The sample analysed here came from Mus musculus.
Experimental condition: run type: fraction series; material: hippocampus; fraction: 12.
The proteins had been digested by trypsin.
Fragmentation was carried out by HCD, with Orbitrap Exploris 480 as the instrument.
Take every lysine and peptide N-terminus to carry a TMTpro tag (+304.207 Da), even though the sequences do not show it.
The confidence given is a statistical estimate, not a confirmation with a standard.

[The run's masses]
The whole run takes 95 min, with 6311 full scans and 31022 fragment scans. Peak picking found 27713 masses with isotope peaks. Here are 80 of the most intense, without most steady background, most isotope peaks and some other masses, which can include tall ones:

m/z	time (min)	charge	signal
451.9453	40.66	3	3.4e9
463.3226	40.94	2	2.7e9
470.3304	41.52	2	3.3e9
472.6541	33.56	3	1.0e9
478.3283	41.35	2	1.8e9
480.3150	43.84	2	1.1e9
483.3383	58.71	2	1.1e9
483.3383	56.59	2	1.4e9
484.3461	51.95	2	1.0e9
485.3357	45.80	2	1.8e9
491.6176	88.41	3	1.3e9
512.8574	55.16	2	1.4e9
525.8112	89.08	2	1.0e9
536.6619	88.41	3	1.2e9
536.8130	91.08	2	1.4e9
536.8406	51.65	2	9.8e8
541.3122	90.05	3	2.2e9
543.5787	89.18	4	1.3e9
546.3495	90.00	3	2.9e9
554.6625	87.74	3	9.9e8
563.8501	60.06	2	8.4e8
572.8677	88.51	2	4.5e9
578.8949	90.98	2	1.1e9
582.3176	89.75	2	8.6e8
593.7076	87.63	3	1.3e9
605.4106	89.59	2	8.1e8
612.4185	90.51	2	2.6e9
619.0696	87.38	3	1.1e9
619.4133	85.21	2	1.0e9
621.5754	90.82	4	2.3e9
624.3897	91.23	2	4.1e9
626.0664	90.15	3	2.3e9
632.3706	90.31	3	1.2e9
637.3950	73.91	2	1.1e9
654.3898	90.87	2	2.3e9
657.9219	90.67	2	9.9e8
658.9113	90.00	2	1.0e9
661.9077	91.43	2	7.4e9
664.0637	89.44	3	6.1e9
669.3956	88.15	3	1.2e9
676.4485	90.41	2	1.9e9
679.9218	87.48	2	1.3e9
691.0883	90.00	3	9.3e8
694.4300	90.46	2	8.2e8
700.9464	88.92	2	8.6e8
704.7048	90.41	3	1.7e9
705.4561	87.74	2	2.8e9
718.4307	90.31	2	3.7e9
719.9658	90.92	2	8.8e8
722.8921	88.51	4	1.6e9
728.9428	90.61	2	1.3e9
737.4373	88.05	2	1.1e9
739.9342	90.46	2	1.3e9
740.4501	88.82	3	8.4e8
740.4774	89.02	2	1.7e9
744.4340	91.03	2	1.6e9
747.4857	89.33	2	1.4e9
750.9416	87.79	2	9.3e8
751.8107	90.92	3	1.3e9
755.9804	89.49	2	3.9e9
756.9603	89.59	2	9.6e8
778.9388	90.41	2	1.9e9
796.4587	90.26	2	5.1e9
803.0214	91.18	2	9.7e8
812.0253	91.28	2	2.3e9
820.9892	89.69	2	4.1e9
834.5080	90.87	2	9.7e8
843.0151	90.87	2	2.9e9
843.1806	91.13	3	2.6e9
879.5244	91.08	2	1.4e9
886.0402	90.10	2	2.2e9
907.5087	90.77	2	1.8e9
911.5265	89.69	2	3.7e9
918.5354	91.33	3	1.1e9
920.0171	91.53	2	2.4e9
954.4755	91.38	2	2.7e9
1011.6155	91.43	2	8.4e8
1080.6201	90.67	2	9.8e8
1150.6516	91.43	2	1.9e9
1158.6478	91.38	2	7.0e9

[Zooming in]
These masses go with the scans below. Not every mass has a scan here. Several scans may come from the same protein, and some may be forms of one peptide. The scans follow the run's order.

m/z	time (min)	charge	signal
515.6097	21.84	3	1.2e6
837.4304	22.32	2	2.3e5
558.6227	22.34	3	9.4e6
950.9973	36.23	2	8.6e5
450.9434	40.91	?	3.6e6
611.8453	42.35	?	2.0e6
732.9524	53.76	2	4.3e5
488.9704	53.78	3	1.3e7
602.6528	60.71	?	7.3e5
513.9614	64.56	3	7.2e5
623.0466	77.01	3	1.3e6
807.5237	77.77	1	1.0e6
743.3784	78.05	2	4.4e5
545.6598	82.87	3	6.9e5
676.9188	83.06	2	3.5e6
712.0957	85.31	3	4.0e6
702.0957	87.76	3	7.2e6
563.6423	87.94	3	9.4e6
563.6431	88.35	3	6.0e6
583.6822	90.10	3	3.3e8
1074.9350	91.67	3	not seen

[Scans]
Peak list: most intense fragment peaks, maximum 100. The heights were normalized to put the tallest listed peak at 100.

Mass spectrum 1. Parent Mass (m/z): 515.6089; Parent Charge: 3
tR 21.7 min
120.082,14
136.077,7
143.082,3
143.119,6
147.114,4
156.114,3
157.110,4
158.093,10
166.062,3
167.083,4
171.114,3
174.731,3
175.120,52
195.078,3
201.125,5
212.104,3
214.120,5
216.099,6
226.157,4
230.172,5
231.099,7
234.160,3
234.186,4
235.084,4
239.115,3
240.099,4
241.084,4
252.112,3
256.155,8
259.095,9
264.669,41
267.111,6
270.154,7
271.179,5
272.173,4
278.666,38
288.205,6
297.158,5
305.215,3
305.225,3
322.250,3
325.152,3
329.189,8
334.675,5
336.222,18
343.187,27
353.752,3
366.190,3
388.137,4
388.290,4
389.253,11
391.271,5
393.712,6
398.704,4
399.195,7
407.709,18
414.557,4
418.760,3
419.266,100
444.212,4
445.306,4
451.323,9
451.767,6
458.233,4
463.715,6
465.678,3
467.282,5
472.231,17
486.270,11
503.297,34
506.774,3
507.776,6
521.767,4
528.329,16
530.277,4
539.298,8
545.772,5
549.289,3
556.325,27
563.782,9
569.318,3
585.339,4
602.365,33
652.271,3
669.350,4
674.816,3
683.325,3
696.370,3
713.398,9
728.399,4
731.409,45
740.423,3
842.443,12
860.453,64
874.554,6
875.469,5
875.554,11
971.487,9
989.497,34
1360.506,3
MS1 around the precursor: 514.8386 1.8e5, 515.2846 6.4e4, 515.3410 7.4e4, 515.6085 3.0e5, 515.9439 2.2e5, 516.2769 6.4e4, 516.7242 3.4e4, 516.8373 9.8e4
Labelled peaks: 860.453 [y7], 175.120 [y1], 731.409 [y6], 278.666 [b2^2+], 503.297 [y4], 989.497 [y8], 602.365 [y5], 343.187 [b3^2+], 556.325 [b2], 407.709 [b4^2+], 472.231 [b5^2+], 528.329 [a2], 842.443 [y7-H2O], 389.253 [y3], 486.270 [y4-NH3], 158.093 [y1-NH3], 563.782 [y9^2+], 713.398 [y6-H2O], 259.095 [int(EE)], 971.487 [y8-H2O], 539.298 [b2-NH3], 399.195 [b4-NH3^2+], 270.154 [b2-NH3^2+], 231.099 [int(EE-CO)], 267.111 [int(HE)], 463.715 [b5-NH3^2+], 288.205 [y2], 216.099 [int(NT)], 334.675 [b3-NH3^2+], 271.179 [y2-NH3], 214.120 [int(VN)], 388.137 [int(EEE)], 241.084 [int(EE-H2O)], 157.110 [y1-H2O], 521.767 [b6^2+], 444.212 [int(EVNT)], 398.704 [b4-H2O^2+], 585.339 [y5-NH3], 239.115 [int(HE-CO)], 305.215 [whole tag]
Peptide matches: {"NHEEEVNTLR": 0.99}
Source protein: Keratin, type I cuticular Ha1 (Krt31, Q61765) (or a close relative), a common contaminant

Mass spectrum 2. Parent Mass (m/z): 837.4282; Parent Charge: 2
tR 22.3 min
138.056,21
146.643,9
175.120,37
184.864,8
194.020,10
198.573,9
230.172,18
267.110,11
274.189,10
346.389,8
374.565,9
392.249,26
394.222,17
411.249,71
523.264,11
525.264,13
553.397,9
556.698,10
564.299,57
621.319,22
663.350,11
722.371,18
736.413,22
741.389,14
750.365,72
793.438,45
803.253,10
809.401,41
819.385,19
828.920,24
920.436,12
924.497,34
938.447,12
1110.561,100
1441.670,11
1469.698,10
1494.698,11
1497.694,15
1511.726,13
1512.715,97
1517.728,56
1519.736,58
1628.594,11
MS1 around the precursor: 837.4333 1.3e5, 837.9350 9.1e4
Labelled peaks: 1110.561 [y10], 750.365 [b5], 411.249 [y3], 564.299 [b3], 175.120 [y1], 924.497 [y8], 392.249 [b1], 828.920 [p-NH3^2+], 736.413 [y6], 621.319 [b4], 819.385 [b6-H2O], 722.371 [a5], 394.222 [y3-NH3], 920.436 [b7-H2O], 938.447 [b7], 523.264 [y4-NH3], 267.110 [int(EH)], 274.189 [y2]
Peptide matches: {"SGDGESTPVEHVR": 0.99}
Source protein: Cytoplasmic FMR1-interacting protein 1 (Cyfip1, Q7TMB8)

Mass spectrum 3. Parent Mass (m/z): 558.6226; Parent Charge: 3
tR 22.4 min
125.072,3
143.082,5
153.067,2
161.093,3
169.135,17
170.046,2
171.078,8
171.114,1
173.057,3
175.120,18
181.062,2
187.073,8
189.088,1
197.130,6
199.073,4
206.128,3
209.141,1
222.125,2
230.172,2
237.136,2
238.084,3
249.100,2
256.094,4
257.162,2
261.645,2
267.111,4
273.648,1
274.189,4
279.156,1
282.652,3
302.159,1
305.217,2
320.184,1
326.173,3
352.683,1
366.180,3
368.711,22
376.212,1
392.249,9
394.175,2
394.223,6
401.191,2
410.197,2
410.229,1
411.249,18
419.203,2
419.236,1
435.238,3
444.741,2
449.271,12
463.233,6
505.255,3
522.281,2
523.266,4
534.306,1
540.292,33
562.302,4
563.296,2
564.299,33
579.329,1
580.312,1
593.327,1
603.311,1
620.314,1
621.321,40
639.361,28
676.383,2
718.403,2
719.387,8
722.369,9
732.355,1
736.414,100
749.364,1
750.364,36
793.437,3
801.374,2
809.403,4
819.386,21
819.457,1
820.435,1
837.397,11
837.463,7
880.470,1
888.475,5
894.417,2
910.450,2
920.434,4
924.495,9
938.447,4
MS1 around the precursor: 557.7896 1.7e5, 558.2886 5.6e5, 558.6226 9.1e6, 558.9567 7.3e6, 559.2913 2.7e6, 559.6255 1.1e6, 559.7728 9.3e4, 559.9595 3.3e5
The same neutral mass as scan 2, in a different charge state and at about the same time. Recurring here: scan 2's b4, b5, b7, y1, y2, y3, y6 and y8.
Labelled peaks: 736.414 [y6], 621.321 [b4], 750.364 [b5], 564.299 [b3], 540.292 [y4], 639.361 [y5], 368.711 [y6^2+], 819.386 [b6-H2O], 411.249 [y3], 175.120 [y1], 169.135 [int(PV-CO)], 449.271 [b2], 837.397 [b6], 722.369 [a5], 392.249 [b1], 924.495 [y8], 171.078 [int(ST-H2O)], 719.387 [y6-NH3], 187.073 [int(GE)], 837.463 [y7], 197.130 [int(PV)], 394.223 [y3-NH3], 463.233 [int(PVEH)], 274.189 [y2], 938.447 [b7], 920.434 [b7-H2O], 562.302 [int(PVEHV)], 523.266 [y4-NH3], 809.403 [a6], 267.111 [int(EH)], 206.128 [y3^2+], 326.173 [int(PVE)], 161.093 [int(ST-CO)], 366.180 [int(VEH)], 173.057 [int(GD)], 249.100 [int(EH-H2O)], 305.217 [whole tag], 522.281 [y4-H2O], 910.450 [a7], 237.136 [int(HV)], 257.162 [y2-NH3], 718.403 [y6-H2O], 261.645 [y4-H2O^2+], 732.355 [b5-H2O], 603.311 [b4-H2O], 419.236 [y7^2+], 410.229 [y7-H2O^2+], 189.088 [int(ST)], 209.141 [int(HV-CO)], 820.435 [y7-NH3], 593.327 [a4], 819.457 [y7-H2O], 320.184 [y5^2+]
Peptide matches: {"SGDGESTPVEHVR": 0.99}
Source protein: Cytoplasmic FMR1-interacting protein 1 (Cyfip1, Q7TMB8)

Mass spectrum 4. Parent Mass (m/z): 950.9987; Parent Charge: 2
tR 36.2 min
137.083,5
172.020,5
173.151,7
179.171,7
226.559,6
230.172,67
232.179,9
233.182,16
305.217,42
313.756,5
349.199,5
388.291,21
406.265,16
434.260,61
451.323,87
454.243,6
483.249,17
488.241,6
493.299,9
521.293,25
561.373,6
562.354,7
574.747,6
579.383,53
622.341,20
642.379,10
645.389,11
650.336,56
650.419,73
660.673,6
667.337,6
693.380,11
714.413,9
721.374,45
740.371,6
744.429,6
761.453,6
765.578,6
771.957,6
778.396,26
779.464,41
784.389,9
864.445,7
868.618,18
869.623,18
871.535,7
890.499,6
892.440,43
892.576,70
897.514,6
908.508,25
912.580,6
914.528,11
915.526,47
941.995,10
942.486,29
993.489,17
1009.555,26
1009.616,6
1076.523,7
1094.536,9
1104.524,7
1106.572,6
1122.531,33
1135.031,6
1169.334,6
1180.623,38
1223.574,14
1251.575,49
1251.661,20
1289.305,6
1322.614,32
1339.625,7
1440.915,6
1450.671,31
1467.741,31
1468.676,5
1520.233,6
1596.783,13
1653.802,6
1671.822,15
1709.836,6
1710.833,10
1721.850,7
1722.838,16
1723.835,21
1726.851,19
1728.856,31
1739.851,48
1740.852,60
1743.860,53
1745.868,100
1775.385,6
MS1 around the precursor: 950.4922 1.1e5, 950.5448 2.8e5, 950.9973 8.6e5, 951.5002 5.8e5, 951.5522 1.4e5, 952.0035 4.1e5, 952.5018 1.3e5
Labelled peaks: 451.323 [y1], 650.419 [y3], 434.260 [b1], 650.336 [b3], 579.383 [y2], 1251.575 [b9], 721.374 [b4], 892.440 [b6], 305.217 [whole tag], 779.464 [y4], 1180.623 [y8], 1122.531 [b8], 1322.614 [b10], 1467.741 [y11], 1450.671 [b11], 942.486 [p-NH3^2+], 1009.555 [y6], 778.396 [b5], 521.293 [b2], 908.508 [y5], 622.341 [a3], 1251.661 [y9], 993.489 [b7], 406.265 [a1], 1223.574 [a9], 693.380 [a4], 941.995 [p-H2O^2+], 1094.536 [a8], 493.299 [a2], 1104.524 [b8-H2O], 562.354 [y2-NH3], 864.445 [a6], 890.499 [y5-H2O], 561.373 [y2-H2O], 1106.572 [y7-NH3], 761.453 [y4-H2O]
Peptide matches: {"ESEAGNTEEAQK": 0.99}
Source protein: Protein FAM114A2 (Fam114a2, Q8VE88)

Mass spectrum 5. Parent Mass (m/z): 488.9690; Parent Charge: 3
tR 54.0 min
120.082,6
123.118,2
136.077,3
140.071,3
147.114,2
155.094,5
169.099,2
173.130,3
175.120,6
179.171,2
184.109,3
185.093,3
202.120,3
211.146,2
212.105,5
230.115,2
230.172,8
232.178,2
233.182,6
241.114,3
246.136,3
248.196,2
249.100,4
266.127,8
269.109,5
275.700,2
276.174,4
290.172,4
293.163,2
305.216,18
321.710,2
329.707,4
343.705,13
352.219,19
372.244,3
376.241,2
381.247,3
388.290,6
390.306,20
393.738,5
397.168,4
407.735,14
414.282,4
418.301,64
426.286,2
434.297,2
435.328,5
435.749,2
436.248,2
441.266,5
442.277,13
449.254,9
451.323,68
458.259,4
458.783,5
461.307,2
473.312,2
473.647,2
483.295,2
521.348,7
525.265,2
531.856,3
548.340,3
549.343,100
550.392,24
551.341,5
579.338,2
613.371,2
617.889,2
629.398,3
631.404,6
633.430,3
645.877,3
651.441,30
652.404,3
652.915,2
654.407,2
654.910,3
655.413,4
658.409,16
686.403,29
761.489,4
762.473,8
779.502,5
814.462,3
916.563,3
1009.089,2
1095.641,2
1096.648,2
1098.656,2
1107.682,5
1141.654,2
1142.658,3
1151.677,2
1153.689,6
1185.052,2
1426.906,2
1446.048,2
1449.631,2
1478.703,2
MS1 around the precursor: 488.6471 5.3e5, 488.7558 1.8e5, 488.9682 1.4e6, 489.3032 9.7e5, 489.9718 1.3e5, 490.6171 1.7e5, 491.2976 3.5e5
Labelled peaks: 549.343 [b2], 451.323 [y1], 418.301 [b1], 651.441 [y3], 686.403 [b3], 550.392 [y2], 390.306 [a1], 305.216 [whole tag], 658.409 [a3], 407.735 [b4^2+], 343.705 [b3^2+], 449.254 [b5-H2O^2+], 266.127 [int(HQ)], 762.473 [y4-NH3], 521.348 [a2], 269.109 [int(MH)], 779.502 [y4], 212.105 [int(QT-H2O)], 458.783 [y5^2+], 397.168 [int(MHQ)], 761.489 [y4-H2O], 458.259 [b5^2+], 633.430 [y3-H2O], 814.462 [b4], 202.120 [int(QT-CO)], 916.563 [y5], 381.247 [y4-H2O^2+], 241.114 [int(MH-CO)], 483.295 [p-NH3^3+], 434.297 [y1-NH3], 230.115 [int(QT)], 275.700 [y2^2+]
Peptide matches: {"IMHQTVK": 0.99}
Source protein: Hexokinase-1 (Hk1, P17710)

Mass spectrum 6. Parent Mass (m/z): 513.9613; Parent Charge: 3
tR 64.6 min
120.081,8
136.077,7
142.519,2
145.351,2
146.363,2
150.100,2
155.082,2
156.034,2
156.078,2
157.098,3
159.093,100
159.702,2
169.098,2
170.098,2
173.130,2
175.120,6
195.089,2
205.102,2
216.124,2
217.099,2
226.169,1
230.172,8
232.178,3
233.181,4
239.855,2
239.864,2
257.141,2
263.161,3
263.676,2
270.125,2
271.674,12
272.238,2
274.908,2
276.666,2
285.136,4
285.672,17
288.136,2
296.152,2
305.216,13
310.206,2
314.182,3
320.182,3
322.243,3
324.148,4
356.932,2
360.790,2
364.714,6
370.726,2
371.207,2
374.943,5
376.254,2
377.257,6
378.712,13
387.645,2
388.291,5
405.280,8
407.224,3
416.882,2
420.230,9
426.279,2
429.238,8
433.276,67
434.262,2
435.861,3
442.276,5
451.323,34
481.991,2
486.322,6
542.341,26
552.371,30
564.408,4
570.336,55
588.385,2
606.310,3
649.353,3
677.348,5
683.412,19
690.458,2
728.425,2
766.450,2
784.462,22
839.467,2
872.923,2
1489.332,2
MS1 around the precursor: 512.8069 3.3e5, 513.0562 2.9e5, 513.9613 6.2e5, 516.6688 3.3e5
Labelled peaks: 159.093 [immonium W], 433.276 [b1], 570.336 [b2], 451.323 [y1], 552.371 [y2], 542.341 [a2], 784.462 [y4], 683.412 [y3], 285.672 [b2^2+], 378.712 [b3^2+], 305.216 [whole tag], 420.230 [b4-H2O^2+], 405.280 [a1], 429.238 [b4^2+], 324.148 [int(HW)], 728.425 [a3], 766.450 [y4-H2O], 276.666 [b2-H2O^2+], 296.152 [int(HW-CO)], 288.136 [int(WT)], 270.125 [int(WT-H2O)]
Peptide matches: {"QHWTMTK": 0.95}
Source protein: Transcription intermediary factor 1-beta (Trim28, Q62318)

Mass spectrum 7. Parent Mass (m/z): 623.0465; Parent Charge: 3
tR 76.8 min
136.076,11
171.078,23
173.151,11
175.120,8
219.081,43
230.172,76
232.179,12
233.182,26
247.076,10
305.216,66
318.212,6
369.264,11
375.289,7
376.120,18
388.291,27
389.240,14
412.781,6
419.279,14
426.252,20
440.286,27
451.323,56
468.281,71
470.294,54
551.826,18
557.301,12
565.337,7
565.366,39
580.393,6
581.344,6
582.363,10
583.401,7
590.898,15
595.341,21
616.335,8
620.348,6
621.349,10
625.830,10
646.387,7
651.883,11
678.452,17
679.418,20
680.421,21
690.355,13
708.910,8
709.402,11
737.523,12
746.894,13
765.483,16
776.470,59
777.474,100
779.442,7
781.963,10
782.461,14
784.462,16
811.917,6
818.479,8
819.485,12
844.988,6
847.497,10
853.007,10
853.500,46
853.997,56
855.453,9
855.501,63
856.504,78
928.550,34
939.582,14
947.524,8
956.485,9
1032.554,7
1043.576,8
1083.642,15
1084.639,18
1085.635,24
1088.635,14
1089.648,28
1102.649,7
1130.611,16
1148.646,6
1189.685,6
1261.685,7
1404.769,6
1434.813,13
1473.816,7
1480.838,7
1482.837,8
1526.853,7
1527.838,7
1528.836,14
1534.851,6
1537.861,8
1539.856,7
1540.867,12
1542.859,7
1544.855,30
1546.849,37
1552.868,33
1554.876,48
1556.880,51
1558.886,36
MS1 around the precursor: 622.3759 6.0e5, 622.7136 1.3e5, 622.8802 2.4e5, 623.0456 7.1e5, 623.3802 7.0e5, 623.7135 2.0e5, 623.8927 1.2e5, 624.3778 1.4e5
Labelled peaks: 305.216 [whole tag], 451.323 [y1], 470.294 [b3^2+], 565.366 [y2], 928.550 [y5], 1085.635 [b4-H2O iso1], 595.341 [b5^2+], 551.826 [b4^2+], 1084.639 [b4-H2O], 678.452 [y3], 765.483 [y4], 1130.611 [y7], 939.582 [b3], 557.301 [y7-NH3^2+], 737.523 [b1], 136.076 [immonium Y], 651.883 [b6^2+], 369.264 [b1^2+], 708.910 [b7^2+], 1043.576 [y6], 1102.649 [b4], 412.781 [b2^2+], 1189.685 [b5]
Peptide matches: {"KSDYSLNK": 0.99}
Source protein: Syndetin (Vps50, Q8CI71)

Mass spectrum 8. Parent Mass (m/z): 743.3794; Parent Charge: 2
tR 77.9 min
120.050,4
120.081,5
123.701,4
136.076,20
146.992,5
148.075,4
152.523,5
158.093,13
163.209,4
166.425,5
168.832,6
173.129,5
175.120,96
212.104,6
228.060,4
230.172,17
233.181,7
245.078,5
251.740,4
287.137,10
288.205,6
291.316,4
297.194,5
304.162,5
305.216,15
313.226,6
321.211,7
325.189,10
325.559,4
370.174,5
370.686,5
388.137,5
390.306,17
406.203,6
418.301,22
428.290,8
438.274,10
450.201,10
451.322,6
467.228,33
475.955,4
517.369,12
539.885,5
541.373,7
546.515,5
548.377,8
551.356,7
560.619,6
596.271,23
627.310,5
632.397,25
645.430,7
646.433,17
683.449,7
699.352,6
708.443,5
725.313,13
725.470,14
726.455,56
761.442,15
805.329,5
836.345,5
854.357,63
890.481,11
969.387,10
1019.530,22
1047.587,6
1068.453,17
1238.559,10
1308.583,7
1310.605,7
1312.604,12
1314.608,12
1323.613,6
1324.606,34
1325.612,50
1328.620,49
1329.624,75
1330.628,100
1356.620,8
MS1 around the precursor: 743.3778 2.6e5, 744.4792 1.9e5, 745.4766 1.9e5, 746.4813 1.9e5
Labelled peaks: 175.120 [y1], 854.357 [y6], 467.228 [y3], 632.397 [b3], 596.271 [y4], 418.301 [b1], 1019.530 [b6], 136.076 [immonium Y], 1068.453 [y8], 390.306 [a1], 305.216 [whole tag], 761.442 [b4], 725.313 [y5], 158.093 [y1-NH3], 517.369 [b2], 890.481 [b5], 969.387 [y7], 287.137 [y2-NH3], 450.201 [y3-NH3], 304.162 [y2], 836.345 [y6-H2O], 388.137 [int(EEE)]
Peptide matches: {"IVDEEEYER": 0.99}
Source protein: Isoform 2 of Sodium/calcium exchanger 3 (Slc8a3, S4R2P9-2) (or a close relative)

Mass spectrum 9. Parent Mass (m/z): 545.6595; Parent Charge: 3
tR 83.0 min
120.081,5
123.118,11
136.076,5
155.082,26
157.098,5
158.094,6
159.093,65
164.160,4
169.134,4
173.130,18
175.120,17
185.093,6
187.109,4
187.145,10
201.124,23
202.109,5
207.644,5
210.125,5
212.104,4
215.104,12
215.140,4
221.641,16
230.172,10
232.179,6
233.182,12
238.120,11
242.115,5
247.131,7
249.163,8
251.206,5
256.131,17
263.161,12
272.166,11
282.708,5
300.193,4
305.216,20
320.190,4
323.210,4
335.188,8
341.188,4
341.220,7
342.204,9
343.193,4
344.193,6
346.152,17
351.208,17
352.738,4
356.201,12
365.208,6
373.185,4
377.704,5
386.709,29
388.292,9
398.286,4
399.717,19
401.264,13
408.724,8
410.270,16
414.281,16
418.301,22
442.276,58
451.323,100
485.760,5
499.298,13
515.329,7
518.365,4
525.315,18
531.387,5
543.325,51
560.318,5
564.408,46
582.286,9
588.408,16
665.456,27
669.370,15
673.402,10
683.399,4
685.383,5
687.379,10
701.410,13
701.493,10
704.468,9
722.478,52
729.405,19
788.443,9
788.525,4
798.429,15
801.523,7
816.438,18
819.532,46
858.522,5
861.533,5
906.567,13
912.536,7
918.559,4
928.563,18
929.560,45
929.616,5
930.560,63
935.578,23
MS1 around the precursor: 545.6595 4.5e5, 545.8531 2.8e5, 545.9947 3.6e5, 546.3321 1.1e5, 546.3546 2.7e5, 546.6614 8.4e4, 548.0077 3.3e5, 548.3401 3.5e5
Labelled peaks: 451.323 [y1], 159.093 [immonium W], 442.276 [b1], 722.478 [y4], 543.325 [b2], 564.408 [y2], 819.532 [y5], 665.456 [y3], 155.082 [int(PG)], 305.216 [whole tag], 399.717 [b4-H2O^2+], 729.405 [b3], 525.315 [b2-H2O], 816.438 [b4], 256.131 [int(PGT)], 221.641 [b1^2+], 410.270 [y5^2+], 414.281 [a1], 798.429 [b4-H2O], 906.567 [y6], 401.264 [y5-H2O^2+], 701.410 [a3], 356.201 [b3-H2O^2+], 263.161 [b2-H2O^2+], 272.166 [b2^2+], 238.120 [int(PGT-H2O)], 187.145 [int(TL-CO)], 704.468 [y4-H2O], 788.443 [a4], 408.724 [b4^2+], 801.523 [y5-H2O], 515.329 [a2], 365.208 [b3^2+], 185.093 [int(SP)], 157.098 [int(SP-CO)], 242.115 [int(SPG)], 282.708 [y2^2+], 485.760 [b6^2+], 215.140 [int(TL)], 352.738 [y4-H2O^2+]
Peptide matches: {"HTWSPGTLK": 0.99}
Source protein: Synaptojanin-2 (Synj2, Q9D2G5)

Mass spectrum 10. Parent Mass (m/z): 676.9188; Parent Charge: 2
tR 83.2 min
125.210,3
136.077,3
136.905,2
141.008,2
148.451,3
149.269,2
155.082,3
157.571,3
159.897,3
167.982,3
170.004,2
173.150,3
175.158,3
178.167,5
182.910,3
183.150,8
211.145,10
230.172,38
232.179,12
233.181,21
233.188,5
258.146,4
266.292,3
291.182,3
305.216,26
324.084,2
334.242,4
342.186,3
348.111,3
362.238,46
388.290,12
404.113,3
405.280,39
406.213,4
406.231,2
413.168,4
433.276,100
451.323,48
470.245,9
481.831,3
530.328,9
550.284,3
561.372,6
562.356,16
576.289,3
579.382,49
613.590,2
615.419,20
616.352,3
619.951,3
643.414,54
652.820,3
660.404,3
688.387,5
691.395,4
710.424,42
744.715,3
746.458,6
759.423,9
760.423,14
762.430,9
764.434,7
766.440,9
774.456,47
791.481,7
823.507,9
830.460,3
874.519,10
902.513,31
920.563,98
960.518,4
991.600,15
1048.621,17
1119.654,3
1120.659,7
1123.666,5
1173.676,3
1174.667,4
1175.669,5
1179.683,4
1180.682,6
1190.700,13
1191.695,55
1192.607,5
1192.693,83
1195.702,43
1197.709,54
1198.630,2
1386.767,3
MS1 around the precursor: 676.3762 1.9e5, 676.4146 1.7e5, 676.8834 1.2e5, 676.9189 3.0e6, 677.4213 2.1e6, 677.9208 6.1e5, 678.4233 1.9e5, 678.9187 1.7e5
Labelled peaks: 433.276 [b2], 920.563 [y5], 643.414 [b4], 579.382 [y2], 451.323 [y1], 774.456 [b5], 362.238 [b1], 710.424 [y3], 405.280 [a2], 902.513 [b6], 305.216 [whole tag], 615.419 [a4], 562.356 [y2-NH3], 991.600 [y6], 211.145 [int(PL)], 874.519 [a6], 470.245 [int(PLMQ)], 530.328 [b3], 823.507 [y4], 183.150 [int(PL-CO)], 746.458 [a5], 561.372 [y2-H2O], 334.242 [a1], 342.186 [int(PLM)]
Peptide matches: {"GAPLMQK": 0.99}
Source protein: Catenin delta-1 (Ctnnd1, P30999)

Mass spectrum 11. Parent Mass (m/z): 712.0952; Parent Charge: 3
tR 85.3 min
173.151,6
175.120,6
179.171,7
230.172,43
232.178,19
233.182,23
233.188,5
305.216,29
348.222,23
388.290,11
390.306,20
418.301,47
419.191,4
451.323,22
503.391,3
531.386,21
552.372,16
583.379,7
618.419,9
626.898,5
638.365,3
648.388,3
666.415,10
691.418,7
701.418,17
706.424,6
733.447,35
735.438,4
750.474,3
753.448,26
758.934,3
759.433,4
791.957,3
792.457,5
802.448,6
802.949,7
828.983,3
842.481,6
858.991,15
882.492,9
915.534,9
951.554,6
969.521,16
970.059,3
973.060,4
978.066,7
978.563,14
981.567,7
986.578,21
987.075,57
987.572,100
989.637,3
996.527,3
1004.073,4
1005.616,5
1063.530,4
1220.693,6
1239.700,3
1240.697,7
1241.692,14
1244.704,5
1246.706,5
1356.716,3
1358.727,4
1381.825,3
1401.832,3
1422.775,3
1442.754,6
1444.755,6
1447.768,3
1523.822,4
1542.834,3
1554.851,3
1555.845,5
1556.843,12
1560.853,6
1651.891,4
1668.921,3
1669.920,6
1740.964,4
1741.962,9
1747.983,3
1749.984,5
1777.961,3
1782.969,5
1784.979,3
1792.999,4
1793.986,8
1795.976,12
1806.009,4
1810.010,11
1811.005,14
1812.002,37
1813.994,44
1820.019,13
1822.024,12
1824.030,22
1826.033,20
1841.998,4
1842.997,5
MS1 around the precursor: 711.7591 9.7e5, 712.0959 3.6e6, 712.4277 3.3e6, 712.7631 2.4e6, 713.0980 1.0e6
Labelled peaks: 418.301 [b1], 733.447 [b4], 305.216 [whole tag], 753.448 [y4], 451.323 [y1], 531.386 [b2], 390.306 [a1], 701.418 [y7^2+], 969.521 [y6], 552.372 [y2], 858.991 [y10^2+], 666.415 [y3], 882.492 [y5], 618.419 [b3], 691.418 [b7^2+], 802.949 [y9^2+ iso1], 583.379 [b5^2+], 802.448 [y9^2+], 706.424 [p-NH3^3+], 842.481 [b10^2+], 792.457 [b9^2+ iso1], 626.898 [b6^2+], 759.433 [y8^2+ iso1], 735.438 [y4-H2O], 758.934 [y8^2+], 1401.832 [y7], 1381.825 [b7], 791.957 [b9^2+], 503.391 [a2]
Peptide matches: {"ILSDKSESNTK": 0.99}
Source protein: Autophagy-related protein 2 homolog B (Atg2b, Q80XK6)

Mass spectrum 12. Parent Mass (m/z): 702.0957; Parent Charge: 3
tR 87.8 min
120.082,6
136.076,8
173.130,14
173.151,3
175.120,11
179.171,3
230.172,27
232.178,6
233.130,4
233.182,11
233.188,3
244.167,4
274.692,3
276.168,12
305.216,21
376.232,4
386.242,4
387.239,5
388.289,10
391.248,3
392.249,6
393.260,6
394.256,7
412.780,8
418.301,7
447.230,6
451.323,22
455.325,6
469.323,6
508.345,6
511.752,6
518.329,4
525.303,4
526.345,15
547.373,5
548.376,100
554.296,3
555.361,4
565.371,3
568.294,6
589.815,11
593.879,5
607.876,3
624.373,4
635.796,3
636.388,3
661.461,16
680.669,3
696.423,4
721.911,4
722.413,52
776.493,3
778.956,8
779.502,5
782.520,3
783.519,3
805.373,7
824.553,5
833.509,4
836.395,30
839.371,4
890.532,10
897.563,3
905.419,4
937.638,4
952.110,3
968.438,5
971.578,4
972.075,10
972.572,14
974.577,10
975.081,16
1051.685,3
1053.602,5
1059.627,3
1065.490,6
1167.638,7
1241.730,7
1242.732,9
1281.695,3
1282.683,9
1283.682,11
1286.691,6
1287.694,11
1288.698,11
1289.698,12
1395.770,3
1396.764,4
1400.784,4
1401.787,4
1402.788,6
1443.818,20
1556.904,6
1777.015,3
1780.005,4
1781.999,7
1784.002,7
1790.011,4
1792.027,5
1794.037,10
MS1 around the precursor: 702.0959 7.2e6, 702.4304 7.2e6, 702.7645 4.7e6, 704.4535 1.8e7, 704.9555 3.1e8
Labelled peaks: 548.376 [y2], 722.413 [b8^2+], 451.323 [y1], 305.216 [whole tag], 1443.818 [b8], 661.461 [y3], 526.345 [b4^2+], 890.532 [y6], 136.076 [immonium Y], 778.956 [b9^2+], 412.780 [b2^2+], 1167.638 [y8], 1556.904 [b9], 469.323 [b3^2+], 392.249 [b1], 1053.602 [y7], 824.553 [b2], 833.509 [y5], 696.423 [p-NH3^3+], 937.638 [b3], 607.876 [b5^2+], 1051.685 [b4], 274.692 [y2^2+], 636.388 [b6^2+], 776.493 [y4]
Peptide matches: {"SKINYGGDIPK": 0.99}
Source protein: SEC14-like protein 2 (Sec14l2, Q99J08)

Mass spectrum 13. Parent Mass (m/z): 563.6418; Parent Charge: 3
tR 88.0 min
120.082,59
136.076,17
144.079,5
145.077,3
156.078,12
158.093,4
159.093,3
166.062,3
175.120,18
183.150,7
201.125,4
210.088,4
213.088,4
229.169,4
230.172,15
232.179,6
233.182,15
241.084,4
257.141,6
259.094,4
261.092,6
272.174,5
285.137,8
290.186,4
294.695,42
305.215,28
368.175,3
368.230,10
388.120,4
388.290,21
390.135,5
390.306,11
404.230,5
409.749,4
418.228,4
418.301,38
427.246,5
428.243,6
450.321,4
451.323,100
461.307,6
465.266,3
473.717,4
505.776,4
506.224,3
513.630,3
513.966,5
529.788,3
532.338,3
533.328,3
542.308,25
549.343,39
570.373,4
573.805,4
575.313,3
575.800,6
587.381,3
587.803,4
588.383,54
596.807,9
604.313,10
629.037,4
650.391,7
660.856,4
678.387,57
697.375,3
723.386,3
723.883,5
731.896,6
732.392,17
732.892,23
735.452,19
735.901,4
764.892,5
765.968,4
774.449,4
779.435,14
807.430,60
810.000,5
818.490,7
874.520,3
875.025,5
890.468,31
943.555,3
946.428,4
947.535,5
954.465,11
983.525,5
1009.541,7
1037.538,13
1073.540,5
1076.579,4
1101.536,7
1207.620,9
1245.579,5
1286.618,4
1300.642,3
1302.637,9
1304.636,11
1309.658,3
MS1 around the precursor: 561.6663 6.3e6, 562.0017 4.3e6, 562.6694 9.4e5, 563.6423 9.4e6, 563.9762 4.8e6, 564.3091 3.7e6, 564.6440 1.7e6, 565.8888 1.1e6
Labelled peaks: 451.323 [y1], 807.430 [b4], 120.082 [immonium F], 678.387 [b3], 588.383 [y2], 294.695 [y2^2+], 549.343 [b2], 418.301 [b1], 890.468 [b5-CH4SO], 305.215 [whole tag], 542.308 [p-CH4SO^3+], 735.452 [y3], 779.435 [a4], 1037.538 [b6-CH4SO], 954.465 [b5], 390.306 [a1], 368.230 [y3^2+], 1207.620 [y7-CH4SO], 285.137 [int(FH)], 650.391 [a3], 1101.536 [b6], 818.490 [y4-CH4SO], 261.092 [int(ME)], 257.141 [int(FH-CO)], 1073.540 [a6], 947.535 [y5-CH4SO], 390.135 [int(MEE)], 1076.579 [y6-CH4SO], 241.084 [int(EE-H2O)], 259.094 [int(EE)], 570.373 [y2-H2O]
Peptide matches: {"IMEEM[Oxidation]FHK": 0.99}
Source protein: Voltage-dependent calcium channel subunit alpha-2/delta-3 (Cacna2d3, Q9Z1L5)

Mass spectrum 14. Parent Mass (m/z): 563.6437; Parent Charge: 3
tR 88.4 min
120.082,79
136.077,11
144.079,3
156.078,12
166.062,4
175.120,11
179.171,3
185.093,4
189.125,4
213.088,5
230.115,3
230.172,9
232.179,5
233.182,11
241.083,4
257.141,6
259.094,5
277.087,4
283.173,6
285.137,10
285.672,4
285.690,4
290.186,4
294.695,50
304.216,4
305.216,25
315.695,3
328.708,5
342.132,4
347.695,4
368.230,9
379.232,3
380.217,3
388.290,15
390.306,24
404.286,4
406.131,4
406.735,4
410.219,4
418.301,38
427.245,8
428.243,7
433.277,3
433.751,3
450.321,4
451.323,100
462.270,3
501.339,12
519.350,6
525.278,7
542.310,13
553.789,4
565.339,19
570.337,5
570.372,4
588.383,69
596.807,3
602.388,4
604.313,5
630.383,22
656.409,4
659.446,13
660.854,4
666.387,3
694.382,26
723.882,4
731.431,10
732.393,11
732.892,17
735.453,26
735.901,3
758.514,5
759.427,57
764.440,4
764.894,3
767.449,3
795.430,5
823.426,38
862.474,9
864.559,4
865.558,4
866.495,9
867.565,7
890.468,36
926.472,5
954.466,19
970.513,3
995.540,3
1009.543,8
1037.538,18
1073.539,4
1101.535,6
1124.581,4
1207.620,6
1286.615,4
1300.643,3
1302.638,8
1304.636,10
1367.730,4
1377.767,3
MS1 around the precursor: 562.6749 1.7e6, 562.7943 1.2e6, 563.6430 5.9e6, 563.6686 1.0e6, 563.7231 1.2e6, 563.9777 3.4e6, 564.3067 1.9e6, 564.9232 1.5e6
Same precursor as scan 13 and at about the same time. A modification may sit on another residue here, which would move the fragments between the two sites. Shared peaks include that scan's b1, b5, b6, y1, y2, y2^2+, y3 and y3^2+.
Labelled peaks: 451.323 [y1], 120.082 [immonium F], 588.383 [y2], 759.427 [b4-CH4SO], 294.695 [y2^2+], 823.426 [b4], 418.301 [b1], 890.468 [b5-CH4SO], 694.382 [b3], 735.453 [y3], 305.216 [whole tag], 390.306 [a1], 630.383 [b3-CH4SO], 565.339 [b2], 954.466 [b5], 1037.538 [b6-CH4SO], 542.310 [p-CH4SO^3+], 501.339 [b2-CH4SO], 285.137 [int(FH)], 368.230 [y3^2+], 866.495 [y4], 1101.535 [b6], 1207.620 [y7-CH4SO], 257.141 [int(FH-CO)], 795.430 [a4], 259.094 [int(EE)], 926.472 [a5], 406.131 [int(M[Oxidation]EE)], 241.083 [int(EE-H2O)], 570.372 [y2-H2O], 277.087 [int(M[Oxidation]E)], 1124.581 [y6], 553.789 [y6-H2O^2+], 1073.539 [a6], 433.751 [y4^2+], 995.540 [y5], 666.387 [a3]
Peptide matches: {"IM[Oxidation]EEMFHK": 0.99}
Source protein: Voltage-dependent calcium channel subunit alpha-2/delta-3 (Cacna2d3, Q9Z1L5)

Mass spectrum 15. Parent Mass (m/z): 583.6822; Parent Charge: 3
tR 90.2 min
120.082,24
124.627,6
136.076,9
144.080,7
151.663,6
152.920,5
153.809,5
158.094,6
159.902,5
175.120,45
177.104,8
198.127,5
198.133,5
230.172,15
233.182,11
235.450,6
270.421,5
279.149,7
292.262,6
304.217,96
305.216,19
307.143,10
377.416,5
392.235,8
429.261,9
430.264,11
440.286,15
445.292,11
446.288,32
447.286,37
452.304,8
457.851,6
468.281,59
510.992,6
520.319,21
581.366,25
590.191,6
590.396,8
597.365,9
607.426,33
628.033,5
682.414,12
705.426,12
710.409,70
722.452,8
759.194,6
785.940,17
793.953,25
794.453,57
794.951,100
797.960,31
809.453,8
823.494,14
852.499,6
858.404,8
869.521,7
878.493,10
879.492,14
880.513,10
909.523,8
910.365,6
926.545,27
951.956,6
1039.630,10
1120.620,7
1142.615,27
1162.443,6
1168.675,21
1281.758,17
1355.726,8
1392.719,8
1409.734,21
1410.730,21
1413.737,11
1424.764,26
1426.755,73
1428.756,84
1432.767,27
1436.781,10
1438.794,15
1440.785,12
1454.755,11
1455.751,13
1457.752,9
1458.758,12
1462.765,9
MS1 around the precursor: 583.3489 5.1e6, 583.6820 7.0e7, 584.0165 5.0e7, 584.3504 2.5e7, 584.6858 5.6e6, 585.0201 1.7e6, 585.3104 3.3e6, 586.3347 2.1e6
Labelled peaks: 304.217 [y2^2+], 710.409 [b3], 468.281 [b1], 175.120 [y1], 607.426 [y2], 926.545 [y5], 1142.615 [b7], 581.366 [b2], 120.082 [immonium F], 520.319 [y6^2+], 1168.675 [y7], 305.216 [whole tag], 1281.758 [y8], 440.286 [a1], 823.494 [b4], 682.414 [a3], 705.426 [y3-NH3], 1039.630 [y6], 880.513 [b5], 136.076 [immonium Y], 590.396 [y2-NH3], 909.523 [y5-NH3], 722.452 [y3], 869.521 [y4], 158.094 [y1-NH3], 852.499 [y4-NH3]
Peptide matches: {"YIEIGFDKR": 0.99}
Source protein: Unconventional myosin-Va (Myo5a, Q99104)

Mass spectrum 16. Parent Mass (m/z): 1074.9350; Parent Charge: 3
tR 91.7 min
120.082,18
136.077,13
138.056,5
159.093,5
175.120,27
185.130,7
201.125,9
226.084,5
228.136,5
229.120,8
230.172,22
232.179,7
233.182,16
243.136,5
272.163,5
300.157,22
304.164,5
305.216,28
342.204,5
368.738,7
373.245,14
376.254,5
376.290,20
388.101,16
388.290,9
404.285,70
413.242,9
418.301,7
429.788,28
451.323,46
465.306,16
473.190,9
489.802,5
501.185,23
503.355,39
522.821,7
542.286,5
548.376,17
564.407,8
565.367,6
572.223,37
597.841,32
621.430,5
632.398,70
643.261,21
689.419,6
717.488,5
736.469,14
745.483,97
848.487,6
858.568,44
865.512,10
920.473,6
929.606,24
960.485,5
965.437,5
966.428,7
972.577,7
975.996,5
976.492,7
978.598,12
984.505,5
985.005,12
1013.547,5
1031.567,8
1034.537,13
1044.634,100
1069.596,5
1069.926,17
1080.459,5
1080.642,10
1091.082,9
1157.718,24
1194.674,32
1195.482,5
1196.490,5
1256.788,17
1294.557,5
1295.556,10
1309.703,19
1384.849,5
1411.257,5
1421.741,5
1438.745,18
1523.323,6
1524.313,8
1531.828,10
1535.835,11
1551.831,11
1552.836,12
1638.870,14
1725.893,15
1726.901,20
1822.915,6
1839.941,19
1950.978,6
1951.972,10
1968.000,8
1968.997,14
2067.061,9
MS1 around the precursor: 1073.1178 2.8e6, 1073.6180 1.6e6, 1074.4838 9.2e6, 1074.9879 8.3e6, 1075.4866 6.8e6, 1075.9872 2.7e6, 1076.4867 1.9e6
Labelled peaks: 1044.634 [b7], 745.483 [b4], 632.398 [b3], 404.285 [b1], 858.568 [b5], 503.355 [b2], 305.216 [whole tag], 175.120 [y1], 929.606 [b6], 1157.718 [b8], 300.157 [int(LAD)], 376.290 [a1], 1256.788 [b9], 736.469 [y3], 978.598 [y5], 865.512 [y4], 413.242 [int(LLAD)], 368.738 [y3^2+], 848.487 [y4-NH3], 342.204 [int(VEL)], 304.164 [y2], 1384.849 [b10], 717.488 [a4], 489.802 [y5^2+]
Peptide matches: {"VVELLADIVQNSSLEDSQIEKER": 0.99}
Source protein: Cytochrome b-c1 complex subunit 1, mitochondrial (Uqcrc1, Q9CZ13)

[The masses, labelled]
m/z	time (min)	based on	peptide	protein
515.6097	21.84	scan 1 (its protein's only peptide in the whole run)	NHEEEVNTLR	Krt31 (or a close relative), a contaminant (rests on one peptide)
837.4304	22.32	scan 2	SGDGESTPVEHVR	Cyfip1
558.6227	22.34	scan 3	SGDGESTPVEHVR	Cyfip1
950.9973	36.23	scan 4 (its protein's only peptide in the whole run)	ESEAGNTEEAQK	Fam114a2 (rests on one peptide)
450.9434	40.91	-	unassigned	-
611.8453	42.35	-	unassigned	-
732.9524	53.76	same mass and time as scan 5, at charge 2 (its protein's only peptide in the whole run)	IMHQTVK	Hk1 (rests on one peptide)
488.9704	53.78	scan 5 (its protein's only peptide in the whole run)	IMHQTVK	Hk1 (rests on one peptide)
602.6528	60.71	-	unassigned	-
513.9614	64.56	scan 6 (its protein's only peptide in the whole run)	QHWTMTK	Trim28 (rests on one peptide)
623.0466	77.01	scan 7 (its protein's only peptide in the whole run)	KSDYSLNK	Vps50 (rests on one peptide)
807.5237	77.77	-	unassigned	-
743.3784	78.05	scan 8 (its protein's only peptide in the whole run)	IVDEEEYER	Slc8a3 (or a close relative) (rests on one peptide)
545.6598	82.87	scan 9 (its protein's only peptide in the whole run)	HTWSPGTLK	Synj2 (rests on one peptide)
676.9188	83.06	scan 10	GAPLMQK	Ctnnd1
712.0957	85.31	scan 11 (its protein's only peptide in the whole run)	ILSDKSESNTK	Atg2b (rests on one peptide)
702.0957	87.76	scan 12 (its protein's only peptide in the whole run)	SKINYGGDIPK	Sec14l2 (rests on one peptide)
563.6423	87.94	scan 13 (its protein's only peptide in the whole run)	IMEEM[Oxidation]FHK	Cacna2d3 (rests on one peptide)
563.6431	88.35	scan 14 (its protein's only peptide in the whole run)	IM[Oxidation]EEMFHK	Cacna2d3 (rests on one peptide)
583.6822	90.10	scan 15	YIEIGFDKR	Myo5a
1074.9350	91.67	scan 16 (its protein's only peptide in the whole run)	VVELLADIVQNSSLEDSQIEKER	Uqcrc1 (rests on one peptide)